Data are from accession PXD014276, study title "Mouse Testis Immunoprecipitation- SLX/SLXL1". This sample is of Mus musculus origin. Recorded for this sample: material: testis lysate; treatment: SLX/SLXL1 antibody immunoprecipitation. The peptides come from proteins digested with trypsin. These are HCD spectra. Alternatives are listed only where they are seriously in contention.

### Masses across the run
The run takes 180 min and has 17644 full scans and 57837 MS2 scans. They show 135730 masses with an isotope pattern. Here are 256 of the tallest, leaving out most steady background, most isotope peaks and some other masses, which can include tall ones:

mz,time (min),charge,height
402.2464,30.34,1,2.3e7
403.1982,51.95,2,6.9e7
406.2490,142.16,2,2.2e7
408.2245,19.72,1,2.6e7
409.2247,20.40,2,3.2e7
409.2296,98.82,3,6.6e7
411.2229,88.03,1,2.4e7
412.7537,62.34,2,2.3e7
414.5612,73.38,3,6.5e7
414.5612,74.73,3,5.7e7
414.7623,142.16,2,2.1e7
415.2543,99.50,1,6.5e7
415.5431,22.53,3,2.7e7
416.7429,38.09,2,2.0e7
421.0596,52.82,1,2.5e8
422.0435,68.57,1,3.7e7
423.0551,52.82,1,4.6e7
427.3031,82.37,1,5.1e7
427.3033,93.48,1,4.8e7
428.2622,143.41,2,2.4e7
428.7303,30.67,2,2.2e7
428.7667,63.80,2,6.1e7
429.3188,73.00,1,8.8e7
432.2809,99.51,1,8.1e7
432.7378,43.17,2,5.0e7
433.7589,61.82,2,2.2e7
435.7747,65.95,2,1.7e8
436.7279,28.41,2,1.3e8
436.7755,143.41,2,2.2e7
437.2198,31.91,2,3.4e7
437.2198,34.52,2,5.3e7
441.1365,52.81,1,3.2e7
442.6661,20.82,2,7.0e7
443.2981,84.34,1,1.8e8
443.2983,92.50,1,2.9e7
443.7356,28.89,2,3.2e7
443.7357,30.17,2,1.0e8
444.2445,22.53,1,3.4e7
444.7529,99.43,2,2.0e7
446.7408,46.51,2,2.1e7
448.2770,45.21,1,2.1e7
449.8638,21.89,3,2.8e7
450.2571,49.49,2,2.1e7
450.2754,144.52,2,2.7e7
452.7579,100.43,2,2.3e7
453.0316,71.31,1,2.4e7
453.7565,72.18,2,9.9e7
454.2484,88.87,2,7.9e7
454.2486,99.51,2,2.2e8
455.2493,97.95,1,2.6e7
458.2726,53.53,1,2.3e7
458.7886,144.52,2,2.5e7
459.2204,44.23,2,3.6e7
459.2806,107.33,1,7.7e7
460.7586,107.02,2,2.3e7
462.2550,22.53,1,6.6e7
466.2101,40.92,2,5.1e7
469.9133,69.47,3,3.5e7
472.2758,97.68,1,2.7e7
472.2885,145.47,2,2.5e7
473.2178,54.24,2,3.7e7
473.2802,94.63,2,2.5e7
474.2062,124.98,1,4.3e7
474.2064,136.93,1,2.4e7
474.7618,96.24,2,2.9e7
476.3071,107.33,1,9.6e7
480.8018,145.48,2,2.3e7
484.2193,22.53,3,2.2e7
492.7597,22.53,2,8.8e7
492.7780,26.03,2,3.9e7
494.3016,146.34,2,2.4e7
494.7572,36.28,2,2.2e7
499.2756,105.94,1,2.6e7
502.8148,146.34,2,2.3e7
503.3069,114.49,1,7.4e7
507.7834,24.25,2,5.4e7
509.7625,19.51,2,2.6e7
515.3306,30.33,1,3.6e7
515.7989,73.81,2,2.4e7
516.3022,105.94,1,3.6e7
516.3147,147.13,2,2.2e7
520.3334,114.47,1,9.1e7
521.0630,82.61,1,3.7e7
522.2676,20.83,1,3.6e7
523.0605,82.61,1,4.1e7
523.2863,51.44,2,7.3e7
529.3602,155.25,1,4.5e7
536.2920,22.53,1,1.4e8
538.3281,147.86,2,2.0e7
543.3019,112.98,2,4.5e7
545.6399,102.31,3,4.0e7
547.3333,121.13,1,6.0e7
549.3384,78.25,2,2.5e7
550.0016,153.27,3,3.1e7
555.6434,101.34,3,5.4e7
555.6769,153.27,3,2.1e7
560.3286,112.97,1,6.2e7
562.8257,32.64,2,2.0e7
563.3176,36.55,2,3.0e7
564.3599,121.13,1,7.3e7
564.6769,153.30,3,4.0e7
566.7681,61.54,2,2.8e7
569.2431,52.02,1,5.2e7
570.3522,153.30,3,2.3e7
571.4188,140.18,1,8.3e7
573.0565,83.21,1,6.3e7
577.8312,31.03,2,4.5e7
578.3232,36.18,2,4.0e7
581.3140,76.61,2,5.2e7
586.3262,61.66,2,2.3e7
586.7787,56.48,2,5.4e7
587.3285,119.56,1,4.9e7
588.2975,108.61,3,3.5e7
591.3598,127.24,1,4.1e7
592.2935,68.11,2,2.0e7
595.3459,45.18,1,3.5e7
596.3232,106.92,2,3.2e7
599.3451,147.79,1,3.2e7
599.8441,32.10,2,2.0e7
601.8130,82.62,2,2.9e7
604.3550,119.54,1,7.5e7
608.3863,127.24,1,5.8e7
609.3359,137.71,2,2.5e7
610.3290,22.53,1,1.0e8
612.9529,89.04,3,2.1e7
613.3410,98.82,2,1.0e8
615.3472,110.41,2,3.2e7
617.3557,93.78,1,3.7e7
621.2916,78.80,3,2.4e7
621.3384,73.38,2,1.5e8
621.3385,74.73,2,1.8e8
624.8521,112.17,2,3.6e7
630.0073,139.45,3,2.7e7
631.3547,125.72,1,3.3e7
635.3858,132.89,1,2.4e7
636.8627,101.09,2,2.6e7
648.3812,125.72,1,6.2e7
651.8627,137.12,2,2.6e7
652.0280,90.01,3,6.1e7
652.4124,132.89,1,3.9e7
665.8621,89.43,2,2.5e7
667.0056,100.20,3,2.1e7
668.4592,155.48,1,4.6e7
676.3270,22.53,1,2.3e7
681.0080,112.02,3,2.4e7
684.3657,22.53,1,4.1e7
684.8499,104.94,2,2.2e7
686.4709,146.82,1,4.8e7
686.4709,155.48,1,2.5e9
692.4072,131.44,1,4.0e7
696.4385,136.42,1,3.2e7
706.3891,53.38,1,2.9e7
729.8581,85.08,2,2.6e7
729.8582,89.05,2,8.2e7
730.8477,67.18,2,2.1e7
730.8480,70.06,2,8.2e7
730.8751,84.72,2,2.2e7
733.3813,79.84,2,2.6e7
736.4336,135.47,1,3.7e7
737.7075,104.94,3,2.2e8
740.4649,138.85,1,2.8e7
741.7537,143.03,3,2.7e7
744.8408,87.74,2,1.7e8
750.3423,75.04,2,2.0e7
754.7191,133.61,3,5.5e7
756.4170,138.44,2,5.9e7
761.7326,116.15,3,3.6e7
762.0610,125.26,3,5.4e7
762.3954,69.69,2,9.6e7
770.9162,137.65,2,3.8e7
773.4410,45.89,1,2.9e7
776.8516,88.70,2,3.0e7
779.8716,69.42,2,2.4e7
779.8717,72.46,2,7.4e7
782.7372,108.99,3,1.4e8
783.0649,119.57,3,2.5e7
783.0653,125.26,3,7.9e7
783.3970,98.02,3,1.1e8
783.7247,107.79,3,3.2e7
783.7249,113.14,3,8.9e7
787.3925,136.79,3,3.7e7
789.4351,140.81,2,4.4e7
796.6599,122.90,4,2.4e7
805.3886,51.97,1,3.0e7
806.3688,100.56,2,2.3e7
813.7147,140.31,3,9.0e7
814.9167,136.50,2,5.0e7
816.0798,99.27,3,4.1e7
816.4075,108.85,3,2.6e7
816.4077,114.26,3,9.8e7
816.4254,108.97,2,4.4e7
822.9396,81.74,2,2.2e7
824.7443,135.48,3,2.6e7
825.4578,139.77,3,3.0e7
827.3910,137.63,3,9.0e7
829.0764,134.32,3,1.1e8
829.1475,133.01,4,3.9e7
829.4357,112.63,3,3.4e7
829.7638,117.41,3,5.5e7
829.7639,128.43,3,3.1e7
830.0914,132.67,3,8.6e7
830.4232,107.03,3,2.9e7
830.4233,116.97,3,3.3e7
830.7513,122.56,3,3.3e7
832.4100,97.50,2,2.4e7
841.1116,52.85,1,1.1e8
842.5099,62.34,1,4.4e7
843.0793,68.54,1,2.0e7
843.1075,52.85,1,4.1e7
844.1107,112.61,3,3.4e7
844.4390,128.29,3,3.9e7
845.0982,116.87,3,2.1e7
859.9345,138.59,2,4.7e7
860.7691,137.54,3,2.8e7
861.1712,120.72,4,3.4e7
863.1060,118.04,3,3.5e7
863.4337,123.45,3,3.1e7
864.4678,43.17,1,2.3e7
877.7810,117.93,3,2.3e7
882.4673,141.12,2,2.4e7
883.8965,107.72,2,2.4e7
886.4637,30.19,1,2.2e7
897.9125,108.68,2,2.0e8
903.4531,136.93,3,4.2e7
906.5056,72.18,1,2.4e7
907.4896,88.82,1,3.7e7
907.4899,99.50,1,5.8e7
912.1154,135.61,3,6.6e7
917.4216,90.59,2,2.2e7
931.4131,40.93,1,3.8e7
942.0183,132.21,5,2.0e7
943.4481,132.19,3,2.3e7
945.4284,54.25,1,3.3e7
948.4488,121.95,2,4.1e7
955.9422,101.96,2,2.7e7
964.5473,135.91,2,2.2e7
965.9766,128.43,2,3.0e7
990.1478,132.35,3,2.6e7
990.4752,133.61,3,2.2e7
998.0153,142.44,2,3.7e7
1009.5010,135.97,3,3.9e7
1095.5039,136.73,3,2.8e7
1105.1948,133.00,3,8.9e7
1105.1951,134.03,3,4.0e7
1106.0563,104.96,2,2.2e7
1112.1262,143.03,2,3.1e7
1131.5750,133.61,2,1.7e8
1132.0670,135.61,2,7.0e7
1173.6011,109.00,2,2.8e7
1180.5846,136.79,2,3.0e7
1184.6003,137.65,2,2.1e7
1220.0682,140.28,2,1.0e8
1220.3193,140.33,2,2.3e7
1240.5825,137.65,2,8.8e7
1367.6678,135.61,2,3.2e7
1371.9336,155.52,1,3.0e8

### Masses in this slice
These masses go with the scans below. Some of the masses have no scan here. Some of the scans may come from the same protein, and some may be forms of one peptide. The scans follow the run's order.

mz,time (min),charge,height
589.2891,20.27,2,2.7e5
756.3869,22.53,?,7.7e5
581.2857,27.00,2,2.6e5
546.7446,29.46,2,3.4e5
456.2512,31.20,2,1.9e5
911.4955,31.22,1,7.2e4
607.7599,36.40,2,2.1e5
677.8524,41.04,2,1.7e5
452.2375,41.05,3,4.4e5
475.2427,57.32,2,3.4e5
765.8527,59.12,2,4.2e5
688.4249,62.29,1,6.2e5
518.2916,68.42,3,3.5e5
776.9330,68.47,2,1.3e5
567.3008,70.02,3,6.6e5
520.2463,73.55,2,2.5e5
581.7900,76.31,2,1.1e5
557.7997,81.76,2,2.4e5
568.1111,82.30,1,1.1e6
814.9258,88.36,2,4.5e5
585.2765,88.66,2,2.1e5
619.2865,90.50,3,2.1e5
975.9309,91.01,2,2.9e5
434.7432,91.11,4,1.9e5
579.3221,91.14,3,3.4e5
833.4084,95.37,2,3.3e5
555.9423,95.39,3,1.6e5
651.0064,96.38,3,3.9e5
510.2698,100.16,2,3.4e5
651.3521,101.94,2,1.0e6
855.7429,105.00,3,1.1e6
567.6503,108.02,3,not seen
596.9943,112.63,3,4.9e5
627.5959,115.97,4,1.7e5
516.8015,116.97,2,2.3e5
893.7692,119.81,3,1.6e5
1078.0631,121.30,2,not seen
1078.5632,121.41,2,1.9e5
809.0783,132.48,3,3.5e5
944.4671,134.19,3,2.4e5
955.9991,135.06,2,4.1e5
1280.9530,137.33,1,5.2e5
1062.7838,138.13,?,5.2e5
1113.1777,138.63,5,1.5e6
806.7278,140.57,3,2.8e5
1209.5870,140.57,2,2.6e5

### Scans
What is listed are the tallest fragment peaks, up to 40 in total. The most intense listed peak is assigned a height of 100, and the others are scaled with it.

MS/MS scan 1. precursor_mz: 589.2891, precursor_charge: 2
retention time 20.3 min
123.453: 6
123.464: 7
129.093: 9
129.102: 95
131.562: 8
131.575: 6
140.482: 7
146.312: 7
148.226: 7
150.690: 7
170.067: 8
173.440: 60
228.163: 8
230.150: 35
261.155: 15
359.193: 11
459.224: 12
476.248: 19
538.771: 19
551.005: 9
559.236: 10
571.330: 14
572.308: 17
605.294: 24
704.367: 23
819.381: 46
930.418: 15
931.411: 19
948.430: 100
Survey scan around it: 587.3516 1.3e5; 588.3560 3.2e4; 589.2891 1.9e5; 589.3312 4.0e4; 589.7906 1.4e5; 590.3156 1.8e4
Candidate: TKEDVESQNK
How sure: 99%
Labelled peaks:
- 129.102: y1-H2O
- 230.150: b2
- 261.155: y2
- 359.193: b3
- 459.224: y4-NH3
- 476.248: y4
- 538.771: y9++
- 605.294: y5
- 704.367: y6
- 819.381: y7
- 930.418: y8-H2O
- 931.411: y8-NH3
- 948.430: y8

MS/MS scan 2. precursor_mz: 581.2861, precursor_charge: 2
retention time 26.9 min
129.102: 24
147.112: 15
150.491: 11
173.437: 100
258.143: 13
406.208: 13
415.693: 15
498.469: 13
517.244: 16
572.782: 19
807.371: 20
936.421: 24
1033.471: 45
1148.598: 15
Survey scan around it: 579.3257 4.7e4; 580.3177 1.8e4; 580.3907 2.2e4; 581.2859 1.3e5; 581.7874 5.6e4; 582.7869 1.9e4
Candidate: KPESIDSEEK
How sure: 90%
Labelled peaks:
- 129.102: y1-H2O
- 147.112: y1
- 258.143: y2-H2O
- 517.244: y9++
- 572.782: p-NH3++
- 807.371: y7
- 936.421: y8
- 1033.471: y9

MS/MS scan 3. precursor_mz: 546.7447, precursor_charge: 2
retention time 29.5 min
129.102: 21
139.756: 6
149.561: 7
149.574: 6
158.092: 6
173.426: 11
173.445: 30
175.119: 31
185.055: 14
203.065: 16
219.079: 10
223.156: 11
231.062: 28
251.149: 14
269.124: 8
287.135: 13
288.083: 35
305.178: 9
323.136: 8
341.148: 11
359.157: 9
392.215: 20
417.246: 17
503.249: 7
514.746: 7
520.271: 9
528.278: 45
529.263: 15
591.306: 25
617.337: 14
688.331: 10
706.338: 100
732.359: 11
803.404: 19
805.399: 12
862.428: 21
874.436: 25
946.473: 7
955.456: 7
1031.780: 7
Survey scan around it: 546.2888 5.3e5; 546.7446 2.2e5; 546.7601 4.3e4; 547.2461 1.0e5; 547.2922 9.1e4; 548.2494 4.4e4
Candidate: DDGVDAQSGTK
How sure: 99%
Labelled peaks:
- 129.102: y1-H2O
- 203.065: a2
- 231.062: b2
- 269.124: internal AQS-H2O
- 287.135: internal AQS
- 288.083: b3
- 305.178: y3
- 392.215: y4
- 503.249: y5-NH3
- 520.271: y5
- 591.306: y6
- 688.331: y7-H2O
- 706.338: y7
- 805.399: y8
- 862.428: y9

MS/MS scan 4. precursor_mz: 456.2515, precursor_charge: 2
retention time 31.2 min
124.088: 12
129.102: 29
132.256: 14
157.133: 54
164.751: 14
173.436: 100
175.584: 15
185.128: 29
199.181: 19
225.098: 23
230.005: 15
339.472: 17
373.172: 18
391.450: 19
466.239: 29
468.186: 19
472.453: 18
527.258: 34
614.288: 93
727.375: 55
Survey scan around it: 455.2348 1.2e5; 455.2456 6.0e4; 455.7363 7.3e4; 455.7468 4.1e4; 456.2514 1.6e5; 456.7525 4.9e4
Candidate: ALLSHQDK
How sure: 90%
Labelled peaks:
- 129.102: y1-H2O
- 157.133: a2
- 185.128: b2
- 225.098: internal SH
- 373.172: y3-NH3
- 466.239: internal LSHQ
- 468.186: internal SHQD
- 527.258: y4
- 614.288: y5
- 727.375: y6

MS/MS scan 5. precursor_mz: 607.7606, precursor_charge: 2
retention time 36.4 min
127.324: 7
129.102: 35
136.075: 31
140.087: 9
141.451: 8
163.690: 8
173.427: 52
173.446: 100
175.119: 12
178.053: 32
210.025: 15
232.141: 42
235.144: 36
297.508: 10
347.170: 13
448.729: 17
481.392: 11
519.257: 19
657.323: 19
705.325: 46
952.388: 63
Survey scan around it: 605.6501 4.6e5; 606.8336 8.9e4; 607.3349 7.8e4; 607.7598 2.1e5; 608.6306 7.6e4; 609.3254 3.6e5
Candidate: VYSC(cam)GEATN(deam)GR
How sure: 99%
Labelled peaks:
- 136.075: Imm-Y
- 175.119: y1
- 232.141: y2
- 235.144: a2
- 347.170: y3
- 519.257: y5
- 705.325: y7
- 952.388: y9

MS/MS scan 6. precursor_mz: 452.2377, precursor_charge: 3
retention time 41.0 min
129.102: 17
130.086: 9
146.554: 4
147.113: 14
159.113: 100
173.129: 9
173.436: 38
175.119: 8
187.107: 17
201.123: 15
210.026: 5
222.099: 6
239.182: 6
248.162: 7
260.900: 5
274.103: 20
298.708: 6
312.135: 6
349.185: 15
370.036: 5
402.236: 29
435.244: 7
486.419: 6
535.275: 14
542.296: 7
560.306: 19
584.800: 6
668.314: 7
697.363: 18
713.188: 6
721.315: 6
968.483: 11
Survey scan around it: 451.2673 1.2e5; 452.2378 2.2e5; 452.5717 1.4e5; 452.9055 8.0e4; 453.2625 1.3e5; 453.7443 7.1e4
Candidate: SVVTGDVHGTPGTK
How sure: 99%
Labelled peaks:
- 129.102: y1-H2O
- 130.086: y1-NH3
- 147.113: y1
- 159.113: a2
- 173.129: internal VT-CO
- 187.107: b2
- 201.123: internal VT
- 248.162: y2
- 274.103: internal TGD
- 349.185: y7++
- 402.236: y4
- 535.275: y11++
- 542.296: y6-H2O
- 560.306: y6
- 584.800: y12++
- 697.363: y7
- 968.483: y10

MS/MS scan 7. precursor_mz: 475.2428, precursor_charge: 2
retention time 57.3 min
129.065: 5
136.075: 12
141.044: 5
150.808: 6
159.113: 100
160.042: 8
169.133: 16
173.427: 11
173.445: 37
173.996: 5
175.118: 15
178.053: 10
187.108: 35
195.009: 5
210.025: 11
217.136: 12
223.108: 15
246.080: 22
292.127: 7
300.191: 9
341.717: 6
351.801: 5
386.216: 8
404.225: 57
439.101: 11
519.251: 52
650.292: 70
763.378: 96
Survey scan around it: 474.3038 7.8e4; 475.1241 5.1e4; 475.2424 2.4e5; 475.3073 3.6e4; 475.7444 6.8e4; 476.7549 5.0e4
Candidate: SVLMDASAR
How sure: 99%
Labelled peaks:
- 159.113: a2
- 175.118: y1
- 187.108: b2
- 300.191: b3
- 386.216: y4-H2O
- 404.225: y4
- 519.251: y5
- 650.292: y6
- 763.378: y7

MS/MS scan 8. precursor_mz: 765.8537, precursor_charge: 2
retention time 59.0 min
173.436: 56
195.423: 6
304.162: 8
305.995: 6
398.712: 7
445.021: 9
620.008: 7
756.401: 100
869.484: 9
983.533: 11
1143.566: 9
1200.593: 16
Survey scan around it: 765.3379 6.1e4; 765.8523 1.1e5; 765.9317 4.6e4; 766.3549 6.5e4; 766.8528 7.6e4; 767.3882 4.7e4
Candidate: GGSEGC(cam)NIPQNIER
How sure: 90%
Labelled peaks:
- 304.162: y2
- 756.401: y6
- 869.484: y7
- 983.533: y8
- 1143.566: y9
- 1200.593: y10

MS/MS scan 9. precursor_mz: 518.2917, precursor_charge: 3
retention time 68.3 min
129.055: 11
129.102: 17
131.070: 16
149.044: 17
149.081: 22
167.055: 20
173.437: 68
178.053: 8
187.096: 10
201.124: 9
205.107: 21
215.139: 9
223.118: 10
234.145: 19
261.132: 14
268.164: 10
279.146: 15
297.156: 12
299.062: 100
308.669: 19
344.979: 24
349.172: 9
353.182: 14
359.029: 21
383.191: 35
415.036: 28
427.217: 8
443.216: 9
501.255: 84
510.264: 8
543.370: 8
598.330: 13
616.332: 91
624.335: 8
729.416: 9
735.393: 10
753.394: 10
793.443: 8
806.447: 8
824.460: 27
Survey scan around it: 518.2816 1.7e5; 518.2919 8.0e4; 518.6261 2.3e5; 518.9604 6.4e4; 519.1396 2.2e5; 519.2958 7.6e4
Candidate: VTKPEPTALPGLDSK
How sure: 90%
Labelled peaks:
- 129.102: y1-H2O
- 201.124: b2
- 223.118: y4-NH3++
- 234.145: y2
- 268.164: internal LPG
- 308.669: y6++
- 349.172: y3
- 383.191: internal PGLD
- 616.332: y6
- 729.416: y7
- 806.447: b8-H2O
- 824.460: b8

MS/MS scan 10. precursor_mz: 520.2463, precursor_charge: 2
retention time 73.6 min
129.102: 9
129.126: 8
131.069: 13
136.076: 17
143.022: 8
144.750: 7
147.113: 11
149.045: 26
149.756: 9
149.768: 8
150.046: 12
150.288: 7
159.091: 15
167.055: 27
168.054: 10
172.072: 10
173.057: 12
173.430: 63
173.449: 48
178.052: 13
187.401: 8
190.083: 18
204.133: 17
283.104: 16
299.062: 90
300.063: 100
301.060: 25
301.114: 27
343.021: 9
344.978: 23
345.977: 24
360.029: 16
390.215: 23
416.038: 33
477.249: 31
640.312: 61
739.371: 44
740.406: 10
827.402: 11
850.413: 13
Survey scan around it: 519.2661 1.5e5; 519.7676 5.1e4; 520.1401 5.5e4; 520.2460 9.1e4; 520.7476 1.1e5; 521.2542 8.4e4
Candidate: DGQVYSWGK
How sure: 99%
Labelled peaks:
- 129.102: y1-H2O
- 136.076: Imm-Y
- 147.113: y1
- 159.091: Imm-W
- 173.057: b2
- 204.133: y2
- 283.104: b3-H2O
- 301.114: b3
- 390.215: y3
- 477.249: y4
- 640.312: y5
- 739.371: y6
- 850.413: y7-NH3

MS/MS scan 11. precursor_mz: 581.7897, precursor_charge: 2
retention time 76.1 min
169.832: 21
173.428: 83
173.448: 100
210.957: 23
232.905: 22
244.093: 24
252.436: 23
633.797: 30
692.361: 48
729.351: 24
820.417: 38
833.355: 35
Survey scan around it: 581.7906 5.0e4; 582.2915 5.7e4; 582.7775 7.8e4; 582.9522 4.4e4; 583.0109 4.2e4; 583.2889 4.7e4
Candidate: ENVQVGMMVR
How sure: 90%
Labelled peaks:
- 244.093: b2
- 692.361: y6
- 820.417: y7

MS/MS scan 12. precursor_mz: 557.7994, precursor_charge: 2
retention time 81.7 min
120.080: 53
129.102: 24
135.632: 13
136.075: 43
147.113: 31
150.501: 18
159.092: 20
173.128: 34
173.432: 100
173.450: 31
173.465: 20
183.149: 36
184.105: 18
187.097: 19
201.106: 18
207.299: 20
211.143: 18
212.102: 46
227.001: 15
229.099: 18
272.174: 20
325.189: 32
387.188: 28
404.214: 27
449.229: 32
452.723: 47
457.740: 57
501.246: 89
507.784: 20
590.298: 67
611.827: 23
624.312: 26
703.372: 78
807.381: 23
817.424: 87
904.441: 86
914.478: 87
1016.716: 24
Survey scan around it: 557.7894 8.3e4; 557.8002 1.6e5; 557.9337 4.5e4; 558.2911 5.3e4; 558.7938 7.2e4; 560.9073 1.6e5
Candidate: LSPNLWQEK
How sure: 99%
Labelled peaks:
- 129.102: y1-H2O
- 147.113: y1
- 159.092: Imm-W
- 173.128: a2
- 212.102: internal PN
- 325.189: internal PNL
- 387.188: y3-NH3
- 404.214: y3
- 449.229: y7-NH3++
- 457.740: y7++
- 501.246: y8++
- 590.298: y4
- 703.372: y5
- 817.424: y6
- 914.478: y7

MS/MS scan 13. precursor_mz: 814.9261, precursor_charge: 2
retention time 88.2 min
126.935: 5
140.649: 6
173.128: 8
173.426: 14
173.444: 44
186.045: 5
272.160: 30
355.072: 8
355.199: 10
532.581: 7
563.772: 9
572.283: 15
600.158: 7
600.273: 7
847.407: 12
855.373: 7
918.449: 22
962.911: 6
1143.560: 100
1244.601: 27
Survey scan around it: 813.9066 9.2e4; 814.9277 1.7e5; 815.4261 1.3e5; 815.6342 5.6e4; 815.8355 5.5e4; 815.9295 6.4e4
Candidate: SIALTPQAC(cam)GALSSPR
How sure: 90%
Labelled peaks:
- 173.128: a2
- 272.160: b3
- 563.772: y11-NH3++
- 572.283: y11++
- 847.407: y8
- 918.449: y9
- 1143.560: y11
- 1244.601: y12

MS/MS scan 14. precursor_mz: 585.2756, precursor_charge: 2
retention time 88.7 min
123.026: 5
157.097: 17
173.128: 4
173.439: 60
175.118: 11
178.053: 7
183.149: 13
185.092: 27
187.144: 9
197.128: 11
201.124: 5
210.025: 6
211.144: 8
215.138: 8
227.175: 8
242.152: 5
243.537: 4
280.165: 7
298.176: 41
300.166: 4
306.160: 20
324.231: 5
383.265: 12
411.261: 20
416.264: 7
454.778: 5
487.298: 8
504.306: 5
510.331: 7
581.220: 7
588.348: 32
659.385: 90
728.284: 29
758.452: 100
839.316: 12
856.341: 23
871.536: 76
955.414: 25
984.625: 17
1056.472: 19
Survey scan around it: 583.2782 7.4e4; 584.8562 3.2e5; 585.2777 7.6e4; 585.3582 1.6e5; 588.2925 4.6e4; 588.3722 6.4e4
Candidate: ITVQFC(cam)DMR
How sure: 99%
Labelled peaks:
- 175.118: y1
- 187.144: a2
- 197.128: b2-H2O
- 215.138: b2
- 306.160: y2
- 581.220: y4
- 728.284: y5
- 839.316: y6-NH3
- 856.341: y6
- 955.414: y7
- 1056.472: y8
Further peaks fit a co-eluting peptide: SPILVATAVAAR (2+), giving b2 185.092, b3 298.176, b4 411.261, y4 416.264, y5 487.298, b5 510.331, y6 588.348, y7 659.385, y8 758.452, y9 871.536, y10 984.625

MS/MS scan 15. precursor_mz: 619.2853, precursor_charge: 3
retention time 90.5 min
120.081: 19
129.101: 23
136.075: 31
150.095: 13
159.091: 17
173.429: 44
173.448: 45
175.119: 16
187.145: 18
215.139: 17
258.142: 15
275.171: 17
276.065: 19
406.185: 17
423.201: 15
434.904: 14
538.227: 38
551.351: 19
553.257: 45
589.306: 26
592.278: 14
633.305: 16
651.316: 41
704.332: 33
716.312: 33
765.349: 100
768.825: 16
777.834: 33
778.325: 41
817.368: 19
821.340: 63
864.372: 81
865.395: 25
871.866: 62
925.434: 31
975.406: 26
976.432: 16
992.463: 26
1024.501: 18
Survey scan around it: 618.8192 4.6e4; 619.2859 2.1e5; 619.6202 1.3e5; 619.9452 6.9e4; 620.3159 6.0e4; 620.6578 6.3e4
Candidate: DGLHDLNVQC(cam)DWQQK
How sure: 99%
Labelled peaks:
- 129.101: y1-H2O
- 159.091: Imm-W
- 258.142: a3
- 275.171: y2
- 423.201: b4
- 538.227: b5
- 589.306: y4
- 633.305: b6-H2O
- 651.316: b6
- 704.332: y5
- 765.349: b7
- 864.372: y6
- 975.406: y7-NH3
- 992.463: b9

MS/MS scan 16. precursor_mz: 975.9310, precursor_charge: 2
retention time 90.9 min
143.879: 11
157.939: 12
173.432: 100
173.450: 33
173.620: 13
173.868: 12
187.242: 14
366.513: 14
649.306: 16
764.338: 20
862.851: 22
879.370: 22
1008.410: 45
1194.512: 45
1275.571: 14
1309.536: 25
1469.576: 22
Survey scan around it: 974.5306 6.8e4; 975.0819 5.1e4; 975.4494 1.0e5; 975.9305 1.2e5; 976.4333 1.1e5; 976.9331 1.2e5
Candidate: LIGPTC(cam)DSVEDDMNASAR
How sure: 90%
Labelled peaks:
- 649.306: y6
- 764.338: y7
- 862.851: y16++
- 879.370: y8
- 1008.410: y9
- 1194.512: y11
- 1309.536: y12
- 1469.576: y13

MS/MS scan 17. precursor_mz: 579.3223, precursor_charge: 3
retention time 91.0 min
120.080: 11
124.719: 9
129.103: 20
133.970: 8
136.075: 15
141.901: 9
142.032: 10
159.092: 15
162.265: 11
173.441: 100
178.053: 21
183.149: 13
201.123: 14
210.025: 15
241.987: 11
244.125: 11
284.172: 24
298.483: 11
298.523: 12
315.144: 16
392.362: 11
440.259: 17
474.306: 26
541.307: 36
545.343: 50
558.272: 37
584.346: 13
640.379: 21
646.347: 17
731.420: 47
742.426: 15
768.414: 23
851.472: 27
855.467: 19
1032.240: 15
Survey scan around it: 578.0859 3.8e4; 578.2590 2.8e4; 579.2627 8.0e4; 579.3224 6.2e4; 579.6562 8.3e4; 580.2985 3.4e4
Candidate: DKWQPLLNTVTGVHK
How sure: 99%
Labelled peaks:
- 129.103: y1-H2O
- 159.092: Imm-W
- 244.125: b2
- 284.172: y2
- 440.259: y4
- 541.307: y5
- 558.272: b4
- 640.379: y6
- 768.414: b6
- 855.467: y8

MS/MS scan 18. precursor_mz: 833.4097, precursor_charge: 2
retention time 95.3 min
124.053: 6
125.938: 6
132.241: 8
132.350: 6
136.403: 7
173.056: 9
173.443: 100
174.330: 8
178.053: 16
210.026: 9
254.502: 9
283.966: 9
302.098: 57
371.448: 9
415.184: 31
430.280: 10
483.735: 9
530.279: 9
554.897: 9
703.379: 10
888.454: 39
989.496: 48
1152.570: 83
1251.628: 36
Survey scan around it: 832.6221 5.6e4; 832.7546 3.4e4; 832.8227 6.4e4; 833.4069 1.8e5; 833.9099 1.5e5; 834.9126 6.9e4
Candidate: DGEIVYTGTELAQNR
How sure: 90%
Labelled peaks:
- 173.056: b2
- 302.098: b3
- 415.184: b4
- 888.454: y8
- 989.496: y9
- 1152.570: y10
- 1251.628: y11

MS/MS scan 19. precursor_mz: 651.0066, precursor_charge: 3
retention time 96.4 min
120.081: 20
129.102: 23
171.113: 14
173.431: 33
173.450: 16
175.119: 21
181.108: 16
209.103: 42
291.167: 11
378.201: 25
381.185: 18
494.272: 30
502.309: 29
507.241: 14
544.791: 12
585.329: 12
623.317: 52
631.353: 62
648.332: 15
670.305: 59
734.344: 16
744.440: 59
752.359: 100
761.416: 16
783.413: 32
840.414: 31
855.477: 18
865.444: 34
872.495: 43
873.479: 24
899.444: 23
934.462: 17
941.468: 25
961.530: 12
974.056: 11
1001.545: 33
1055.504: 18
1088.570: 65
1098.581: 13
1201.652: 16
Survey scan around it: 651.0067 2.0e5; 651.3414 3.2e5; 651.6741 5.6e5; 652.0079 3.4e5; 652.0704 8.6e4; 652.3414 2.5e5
Candidate: TPLDKDLINTGIYESSGK
How sure: 90%
Labelled peaks:
- 129.102: y1-H2O
- 171.113: a2
- 291.167: y3
- 378.201: y4
- 507.241: y5
- 670.305: y6
- 840.414: y8
- 865.444: b16-H2O++
- 941.468: y9
- 1055.504: y10
Further peaks fit a co-eluting peptide: HATALEELSEQLEQAKR (3+), giving y1 175.119, b2 209.103, b5 494.272, y4 502.309, b6 623.317, y5 631.353, y6 744.440, b7 752.359, y7 872.495, y8 1001.545, y9 1088.570, y10 1201.652

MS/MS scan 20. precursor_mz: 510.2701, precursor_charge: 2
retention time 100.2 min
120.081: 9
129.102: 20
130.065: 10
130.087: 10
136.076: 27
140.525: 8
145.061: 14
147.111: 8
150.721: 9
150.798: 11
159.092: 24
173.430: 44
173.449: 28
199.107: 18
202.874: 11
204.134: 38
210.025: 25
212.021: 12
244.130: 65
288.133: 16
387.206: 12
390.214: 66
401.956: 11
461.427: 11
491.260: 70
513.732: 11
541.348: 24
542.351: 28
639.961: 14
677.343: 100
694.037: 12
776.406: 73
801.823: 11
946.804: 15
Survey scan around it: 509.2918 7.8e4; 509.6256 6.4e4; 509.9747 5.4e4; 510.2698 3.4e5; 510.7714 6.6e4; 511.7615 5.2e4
Candidate: SGVVWTWGK
How sure: 99%
Labelled peaks:
- 129.102: y1-H2O
- 130.087: y1-NH3
- 145.061: b2
- 147.111: y1
- 159.092: Imm-W
- 204.134: y2
- 244.130: b3
- 288.133: internal WT
- 387.206: internal VWT
- 390.214: y3
- 491.260: y4
- 677.343: y5
- 776.406: y6

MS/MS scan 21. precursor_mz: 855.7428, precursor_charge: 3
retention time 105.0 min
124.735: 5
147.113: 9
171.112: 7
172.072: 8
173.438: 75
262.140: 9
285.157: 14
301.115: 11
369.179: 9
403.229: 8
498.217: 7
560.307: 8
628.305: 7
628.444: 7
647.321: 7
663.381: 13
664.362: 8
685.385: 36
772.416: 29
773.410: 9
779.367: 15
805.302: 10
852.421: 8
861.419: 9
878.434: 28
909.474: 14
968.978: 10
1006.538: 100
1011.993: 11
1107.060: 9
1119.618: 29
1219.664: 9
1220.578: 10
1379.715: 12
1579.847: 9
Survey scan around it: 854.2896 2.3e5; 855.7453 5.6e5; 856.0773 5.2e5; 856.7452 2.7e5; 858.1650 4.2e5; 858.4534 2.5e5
Candidate: IGNEESDLEEAC(cam)VLPHSPINVDK
How sure: 90%
Labelled peaks:
- 147.113: y1
- 171.112: b2
- 172.072: internal GN
- 262.140: y2
- 285.157: b3
- 301.115: internal GNE
- 560.307: y10++
- 685.385: y6
- 772.416: y7
- 909.474: y8
- 1006.538: y9
- 1011.993: y18++
- 1119.618: y10

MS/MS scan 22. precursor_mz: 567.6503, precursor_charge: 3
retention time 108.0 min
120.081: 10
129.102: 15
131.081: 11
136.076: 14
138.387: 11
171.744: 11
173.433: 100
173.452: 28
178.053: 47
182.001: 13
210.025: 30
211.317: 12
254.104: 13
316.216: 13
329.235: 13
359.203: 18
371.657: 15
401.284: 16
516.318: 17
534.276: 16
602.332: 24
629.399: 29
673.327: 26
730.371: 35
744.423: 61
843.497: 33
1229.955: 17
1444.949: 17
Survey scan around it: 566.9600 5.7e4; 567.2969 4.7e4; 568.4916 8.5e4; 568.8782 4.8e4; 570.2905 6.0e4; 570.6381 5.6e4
Candidate: SAKPAFAGQVDLDLLR
How sure: 90%
Labelled peaks:
- 120.081: Imm-F
- 131.081: a2
- 401.284: y3
- 516.318: y4
- 602.332: b6
- 629.399: y5
- 744.423: y6
- 843.497: y7

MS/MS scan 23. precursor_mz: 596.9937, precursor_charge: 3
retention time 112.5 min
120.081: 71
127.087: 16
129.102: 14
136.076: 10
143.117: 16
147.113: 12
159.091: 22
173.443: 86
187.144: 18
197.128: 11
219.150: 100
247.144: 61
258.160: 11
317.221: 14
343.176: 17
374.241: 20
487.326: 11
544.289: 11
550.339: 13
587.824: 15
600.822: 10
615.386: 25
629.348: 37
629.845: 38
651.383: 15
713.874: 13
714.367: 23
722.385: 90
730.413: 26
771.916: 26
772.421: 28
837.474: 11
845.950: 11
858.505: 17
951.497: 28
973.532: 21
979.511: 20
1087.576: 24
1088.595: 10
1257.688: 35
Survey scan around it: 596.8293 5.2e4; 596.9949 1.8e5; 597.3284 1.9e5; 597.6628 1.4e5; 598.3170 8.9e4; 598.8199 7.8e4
Candidate: VFVWGLNDKDQLGGLK
How sure: 99%
Labelled peaks:
- 120.081: Imm-F
- 129.102: y1-H2O
- 147.113: y1
- 159.091: Imm-W
- 219.150: a2
- 247.144: b2
- 317.221: y3
- 343.176: internal VWG
- 374.241: y4
- 487.326: y5
- 544.289: y10++
- 615.386: y6
- 629.348: y12++
- 629.845: y12++ isotope
- 713.874: y13-NH3++
- 722.385: y13++
- 730.413: y7
- 771.916: y14++
- 772.421: y14++ isotope
- 858.505: y8
- 973.532: y9
- 1087.576: y10
- 1257.688: y12

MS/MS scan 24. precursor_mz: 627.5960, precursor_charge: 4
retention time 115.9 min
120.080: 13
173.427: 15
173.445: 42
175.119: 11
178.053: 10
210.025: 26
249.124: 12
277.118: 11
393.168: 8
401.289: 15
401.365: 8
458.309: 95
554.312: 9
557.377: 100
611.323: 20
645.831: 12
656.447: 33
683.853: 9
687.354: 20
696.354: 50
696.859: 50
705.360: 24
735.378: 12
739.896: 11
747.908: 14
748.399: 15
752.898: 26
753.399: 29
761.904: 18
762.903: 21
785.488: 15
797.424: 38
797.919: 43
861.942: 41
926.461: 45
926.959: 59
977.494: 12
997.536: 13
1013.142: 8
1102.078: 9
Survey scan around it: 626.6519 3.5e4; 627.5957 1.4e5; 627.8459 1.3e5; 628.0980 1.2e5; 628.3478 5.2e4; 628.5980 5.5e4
Candidate: ARPQASLTATHSSTLAEEVVGLLR
How sure: 90%
Labelled peaks:
- 175.119: y1
- 401.289: y3
- 458.309: y4
- 557.377: y5
- 611.323: b6
- 645.831: b13-H2O++
- 656.447: y6
- 696.354: b14-H2O++
- 696.859: b14-H2O++ isotope
- 705.360: b14++
- 752.898: b15-H2O++
- 753.399: b15-NH3++
- 761.904: b15++
- 785.488: y7
- 797.424: b16++
- 797.919: y15-NH3++
- 861.942: b17++
- 926.461: b18++
- 926.959: b18++ isotope
- 997.536: b10
- 1102.078: b22-NH3++

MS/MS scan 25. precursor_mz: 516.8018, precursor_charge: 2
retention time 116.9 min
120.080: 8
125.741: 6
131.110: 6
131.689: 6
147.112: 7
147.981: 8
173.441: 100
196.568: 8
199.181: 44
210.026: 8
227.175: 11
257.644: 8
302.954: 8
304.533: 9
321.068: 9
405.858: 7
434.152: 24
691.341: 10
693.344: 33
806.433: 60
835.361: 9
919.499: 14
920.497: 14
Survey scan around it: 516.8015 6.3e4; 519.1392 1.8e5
Candidate: LLLC(cam)C(cam)LLK
How sure: 98%
Labelled peaks:
- 147.112: y1
- 199.181: a2
- 227.175: b2
- 321.068: internal C(cam)C(cam)
- 434.152: internal LC(cam)C(cam)
- 693.344: y5
- 806.433: y6
- 919.499: y7
- 920.497: y7 isotope

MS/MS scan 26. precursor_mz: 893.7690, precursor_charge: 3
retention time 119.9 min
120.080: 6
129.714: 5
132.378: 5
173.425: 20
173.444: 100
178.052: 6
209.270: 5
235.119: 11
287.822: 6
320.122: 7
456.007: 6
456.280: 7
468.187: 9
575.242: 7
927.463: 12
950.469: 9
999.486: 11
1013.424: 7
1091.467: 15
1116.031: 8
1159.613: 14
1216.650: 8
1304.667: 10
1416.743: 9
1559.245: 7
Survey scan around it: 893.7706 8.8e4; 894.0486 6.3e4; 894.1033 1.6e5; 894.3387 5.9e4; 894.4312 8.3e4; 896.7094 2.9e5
Candidate: DVPHTESDMHLLSGPLSPNESFLR isolated at M+1
How sure: 60%
Also possible: something else, 40%
Labelled peaks:
- 120.080: Imm-F
- 575.242: b10++
- 1159.613: y10
- 1216.650: y11
- 1416.743: y13

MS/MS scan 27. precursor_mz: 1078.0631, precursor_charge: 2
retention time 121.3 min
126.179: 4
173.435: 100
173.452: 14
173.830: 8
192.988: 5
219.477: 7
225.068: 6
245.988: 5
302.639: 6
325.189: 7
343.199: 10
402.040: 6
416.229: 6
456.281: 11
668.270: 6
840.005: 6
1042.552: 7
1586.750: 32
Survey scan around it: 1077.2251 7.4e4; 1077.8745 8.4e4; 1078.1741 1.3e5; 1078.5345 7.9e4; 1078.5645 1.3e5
Candidate: ALSALLPC(cam)TVSGNEVNISPGR
How sure: 90%
Labelled peaks:
- 325.189: b4-H2O
- 343.199: b4
- 416.229: y4
- 456.281: b5
- 1042.552: y20++
- 1586.750: y15

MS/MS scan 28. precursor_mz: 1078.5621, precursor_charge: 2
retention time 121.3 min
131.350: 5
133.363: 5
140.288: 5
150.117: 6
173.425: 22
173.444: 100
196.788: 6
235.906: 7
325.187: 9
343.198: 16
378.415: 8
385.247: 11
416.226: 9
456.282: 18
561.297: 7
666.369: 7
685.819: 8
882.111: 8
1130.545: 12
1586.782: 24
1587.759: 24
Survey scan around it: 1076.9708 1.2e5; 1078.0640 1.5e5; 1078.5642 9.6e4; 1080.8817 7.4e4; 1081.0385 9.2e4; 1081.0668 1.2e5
Candidate: ALSALLPC(cam)TVSGN(deam)EVNISPGR
How sure: 45%
Also possible: ALSALLPC(cam)TVSGNEVN(deam)ISPGR, 35%; ALSALLPC(cam)TVSGNEVNISPGR isolated at M+1, 10%
A deamidated peptide is hard to tell from a heavier isotope of the unmodified one.
Labelled peaks (first sequence):
- 325.187: b4-H2O
- 343.198: b4
- 385.247: internal LSAL
- 416.226: y4
- 456.282: b5
- 1130.545: y11
- 1587.759: y15

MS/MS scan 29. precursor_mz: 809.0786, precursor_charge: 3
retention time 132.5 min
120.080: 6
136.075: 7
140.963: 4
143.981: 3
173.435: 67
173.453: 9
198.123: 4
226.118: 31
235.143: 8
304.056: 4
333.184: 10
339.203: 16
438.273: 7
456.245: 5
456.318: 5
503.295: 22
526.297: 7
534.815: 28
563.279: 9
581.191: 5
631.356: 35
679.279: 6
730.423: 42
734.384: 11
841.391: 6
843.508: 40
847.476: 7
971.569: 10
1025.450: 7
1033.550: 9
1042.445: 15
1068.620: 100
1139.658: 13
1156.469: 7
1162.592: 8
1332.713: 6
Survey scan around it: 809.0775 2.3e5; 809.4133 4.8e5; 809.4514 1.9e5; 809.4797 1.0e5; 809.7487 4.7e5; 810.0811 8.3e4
Candidate: VYTQAYNSDMLAPQLVQGLASR
How sure: 90%
Labelled peaks:
- 136.075: Imm-Y
- 198.123: internal PQ-CO
- 226.118: internal PQ
- 235.143: a2
- 339.203: internal PQL
- 438.273: internal PQLV
- 503.295: y5
- 526.297: y10-NH3++
- 534.815: y10++
- 563.279: b5
- 631.356: y6
- 730.423: y7
- 843.508: y8
- 971.569: y9
- 1042.445: b9
- 1068.620: y10
- 1139.658: y11
- 1156.469: b10-NH3
Further peaks fit a co-eluting peptide: TGQGLEWIGEIYPR (2+), giving y6 734.384, y7 847.476, y8 1033.550, y9 1162.592

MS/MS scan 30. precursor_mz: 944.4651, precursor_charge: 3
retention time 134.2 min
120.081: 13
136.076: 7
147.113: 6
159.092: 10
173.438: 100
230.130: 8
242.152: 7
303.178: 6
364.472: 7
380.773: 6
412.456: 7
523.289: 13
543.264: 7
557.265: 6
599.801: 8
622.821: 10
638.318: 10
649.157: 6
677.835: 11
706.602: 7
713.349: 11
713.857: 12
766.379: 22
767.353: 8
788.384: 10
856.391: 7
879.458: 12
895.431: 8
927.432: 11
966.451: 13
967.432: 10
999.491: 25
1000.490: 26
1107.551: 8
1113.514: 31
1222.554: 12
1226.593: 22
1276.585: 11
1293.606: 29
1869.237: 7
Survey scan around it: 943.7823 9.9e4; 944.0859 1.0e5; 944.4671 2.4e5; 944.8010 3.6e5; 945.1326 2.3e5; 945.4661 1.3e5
Candidate: WALGDHSQAFLQAIADNNIQDYNVK
How sure: 99%
Labelled peaks:
- 120.081: Imm-F
- 136.076: Imm-Y
- 147.113: y1
- 159.092: Imm-W
- 230.130: a2
- 242.152: internal LQ
- 523.289: y4
- 543.264: b5
- 557.265: b10++
- 638.318: y5
- 677.835: b12++
- 713.349: b13++
- 713.857: b13++ isotope
- 766.379: y6
- 767.353: b7
- 879.458: y7
- 966.451: b9
- 1107.551: y9
- 1113.514: b10
- 1222.554: y10
- 1226.593: b11
- 1276.585: y11-NH3
- 1293.606: y11

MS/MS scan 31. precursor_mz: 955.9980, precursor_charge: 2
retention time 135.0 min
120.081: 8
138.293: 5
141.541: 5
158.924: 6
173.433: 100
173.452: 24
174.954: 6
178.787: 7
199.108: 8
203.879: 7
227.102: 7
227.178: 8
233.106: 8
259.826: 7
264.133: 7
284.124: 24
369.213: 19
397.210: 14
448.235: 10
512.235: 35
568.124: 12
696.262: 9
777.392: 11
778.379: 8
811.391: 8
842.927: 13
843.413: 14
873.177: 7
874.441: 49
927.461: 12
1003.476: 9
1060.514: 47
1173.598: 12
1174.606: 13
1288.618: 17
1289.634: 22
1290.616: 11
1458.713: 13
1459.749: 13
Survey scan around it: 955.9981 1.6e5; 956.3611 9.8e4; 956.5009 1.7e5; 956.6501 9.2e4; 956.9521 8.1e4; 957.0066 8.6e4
Candidate: LIPEGIDIGEPLTDC(cam)LR
How sure: 99%
Labelled peaks:
- 227.178: b2
- 284.124: internal PEG
- 397.210: internal IPEG
- 448.235: y3
- 512.235: internal PEGID
- 777.392: y6
- 842.927: y15++
- 874.441: y7
- 1003.476: y8
- 1060.514: y9
- 1173.598: y10
- 1174.606: y10 isotope
- 1288.618: y11
- 1458.713: y13

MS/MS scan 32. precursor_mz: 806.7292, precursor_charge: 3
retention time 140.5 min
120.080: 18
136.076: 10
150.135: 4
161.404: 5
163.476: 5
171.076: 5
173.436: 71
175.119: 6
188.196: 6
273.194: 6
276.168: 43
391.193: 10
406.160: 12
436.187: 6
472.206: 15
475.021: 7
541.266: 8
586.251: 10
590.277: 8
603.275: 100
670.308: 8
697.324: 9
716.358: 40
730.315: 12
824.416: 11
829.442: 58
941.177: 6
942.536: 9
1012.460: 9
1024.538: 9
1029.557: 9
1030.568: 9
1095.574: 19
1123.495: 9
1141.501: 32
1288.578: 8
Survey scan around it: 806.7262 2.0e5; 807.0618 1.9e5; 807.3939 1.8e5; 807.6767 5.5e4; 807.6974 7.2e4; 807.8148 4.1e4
Candidate: TSGPEPQSLDEFTSLLIPDDTR
How sure: 99%
Labelled peaks:
- 120.080: Imm-F
- 171.076: b2-H2O
- 175.119: y1
- 276.168: y2
- 391.193: y3
- 472.206: b5
- 541.266: internal PQSLD
- 586.251: y5-NH3
- 603.275: y5
- 670.308: internal PQSLDE
- 697.324: b7
- 716.358: y6
- 829.442: y7
- 942.536: y8
- 1012.460: b10
- 1029.557: y9
- 1030.568: y9 isotope
- 1123.495: b11-H2O
- 1141.501: b11
- 1288.578: b12

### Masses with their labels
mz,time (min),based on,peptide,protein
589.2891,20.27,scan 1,TKEDVESQNK,Herc2
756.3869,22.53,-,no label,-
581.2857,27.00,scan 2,KPESIDSEEK,Herc2
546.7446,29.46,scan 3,DDGVDAQSGTK,Herc2
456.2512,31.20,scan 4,ALLSHQDK,Herc2
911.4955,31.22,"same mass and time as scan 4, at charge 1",ALLSHQDK,Herc2
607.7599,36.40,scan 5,VYSC(cam)GEATN(deam)GR,Herc2
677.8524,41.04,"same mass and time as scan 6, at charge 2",SVVTGDVHGTPGTK,Herc2
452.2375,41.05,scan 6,SVVTGDVHGTPGTK,Herc2
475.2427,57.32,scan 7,SVLMDASAR,Herc2
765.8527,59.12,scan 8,GGSEGC(cam)NIPQNIER,Herc2
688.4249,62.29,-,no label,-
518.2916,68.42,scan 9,VTKPEPTALPGLDSK,Herc2
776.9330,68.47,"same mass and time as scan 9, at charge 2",VTKPEPTALPGLDSK,Herc2
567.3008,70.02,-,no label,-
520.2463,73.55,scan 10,DGQVYSWGK,Herc2
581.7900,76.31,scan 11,ENVQVGMMVR,Herc2
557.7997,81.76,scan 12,LSPNLWQEK,Herc2
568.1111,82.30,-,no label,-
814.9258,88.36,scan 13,SIALTPQAC(cam)GALSSPR,Herc2
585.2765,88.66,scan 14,ITVQFC(cam)DMR,Herc2
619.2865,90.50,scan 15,DGLHDLNVQC(cam)DWQQK,Herc2
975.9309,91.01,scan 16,LIGPTC(cam)DSVEDDMNASAR,Herc2
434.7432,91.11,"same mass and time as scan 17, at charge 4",DKWQPLLNTVTGVHK,Herc2
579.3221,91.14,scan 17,DKWQPLLNTVTGVHK,Herc2
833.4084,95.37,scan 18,DGEIVYTGTELAQNR,Herc2
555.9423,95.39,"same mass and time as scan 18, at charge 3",DGEIVYTGTELAQNR,Herc2
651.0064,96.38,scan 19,TPLDKDLINTGIYESSGK,Herc2
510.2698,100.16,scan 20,SGVVWTWGK,Herc2
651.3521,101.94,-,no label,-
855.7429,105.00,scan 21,IGNEESDLEEAC(cam)VLPHSPINVDK,Herc2
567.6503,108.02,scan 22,SAKPAFAGQVDLDLLR,Herc2
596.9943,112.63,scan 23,VFVWGLNDKDQLGGLK,Herc2
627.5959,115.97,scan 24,ARPQASLTATHSSTLAEEVVGLLR,Herc2
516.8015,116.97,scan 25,LLLC(cam)C(cam)LLK,Herc2
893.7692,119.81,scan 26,DVPHTESDMHLLSGPLSPNESFLR isolated at M+1 (uncertain),"Herc2, if the peptide is right"
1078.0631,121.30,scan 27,ALSALLPC(cam)TVSGNEVNISPGR,Herc2
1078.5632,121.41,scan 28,ALSALLPC(cam)TVSGN(deam)EVNISPGR (uncertain),Herc2
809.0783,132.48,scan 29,VYTQAYNSDMLAPQLVQGLASR,Herc2
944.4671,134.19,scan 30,WALGDHSQAFLQAIADNNIQDYNVK,Herc2
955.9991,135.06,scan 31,LIPEGIDIGEPLTDC(cam)LR,Herc2
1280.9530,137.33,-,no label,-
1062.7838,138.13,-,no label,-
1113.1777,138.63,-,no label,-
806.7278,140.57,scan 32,TSGPEPQSLDEFTSLLIPDDTR,Herc2
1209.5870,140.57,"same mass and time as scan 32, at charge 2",TSGPEPQSLDEFTSLLIPDDTR,Herc2

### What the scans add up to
- Scans 1, 2, 3, 4, 5, 6, 7, 8, 9, 10, 11, 12, 13, 14, 15, 16, 17, 18, 19, 20, 21, 22, 23, 24, 25, 27, 28, 29, 30, 31 and 32: 30 peptides of E3 ubiquitin-protein ligase HERC2 (Herc2, Q4U2R1). These scans cover residues 42-56, 63-73, 264-277, 473-494, 676-684, 748-762, 908-928, 987-1004, 1383-1407, 1440-1447, 1563-1595, 1605-1619, 1700-1716, 1746-1754, 1821-1838, 2033-2048, 2129-2152, 2243-2251, 2303-2318, 2332-2339, 2570-2579, 2601-2615, 2962-2977, 3014-3024, 3189-3202, 3224-3232, 3463-3471 and 3518-3549 of its 4836 residues. Scan 26 may belong here too.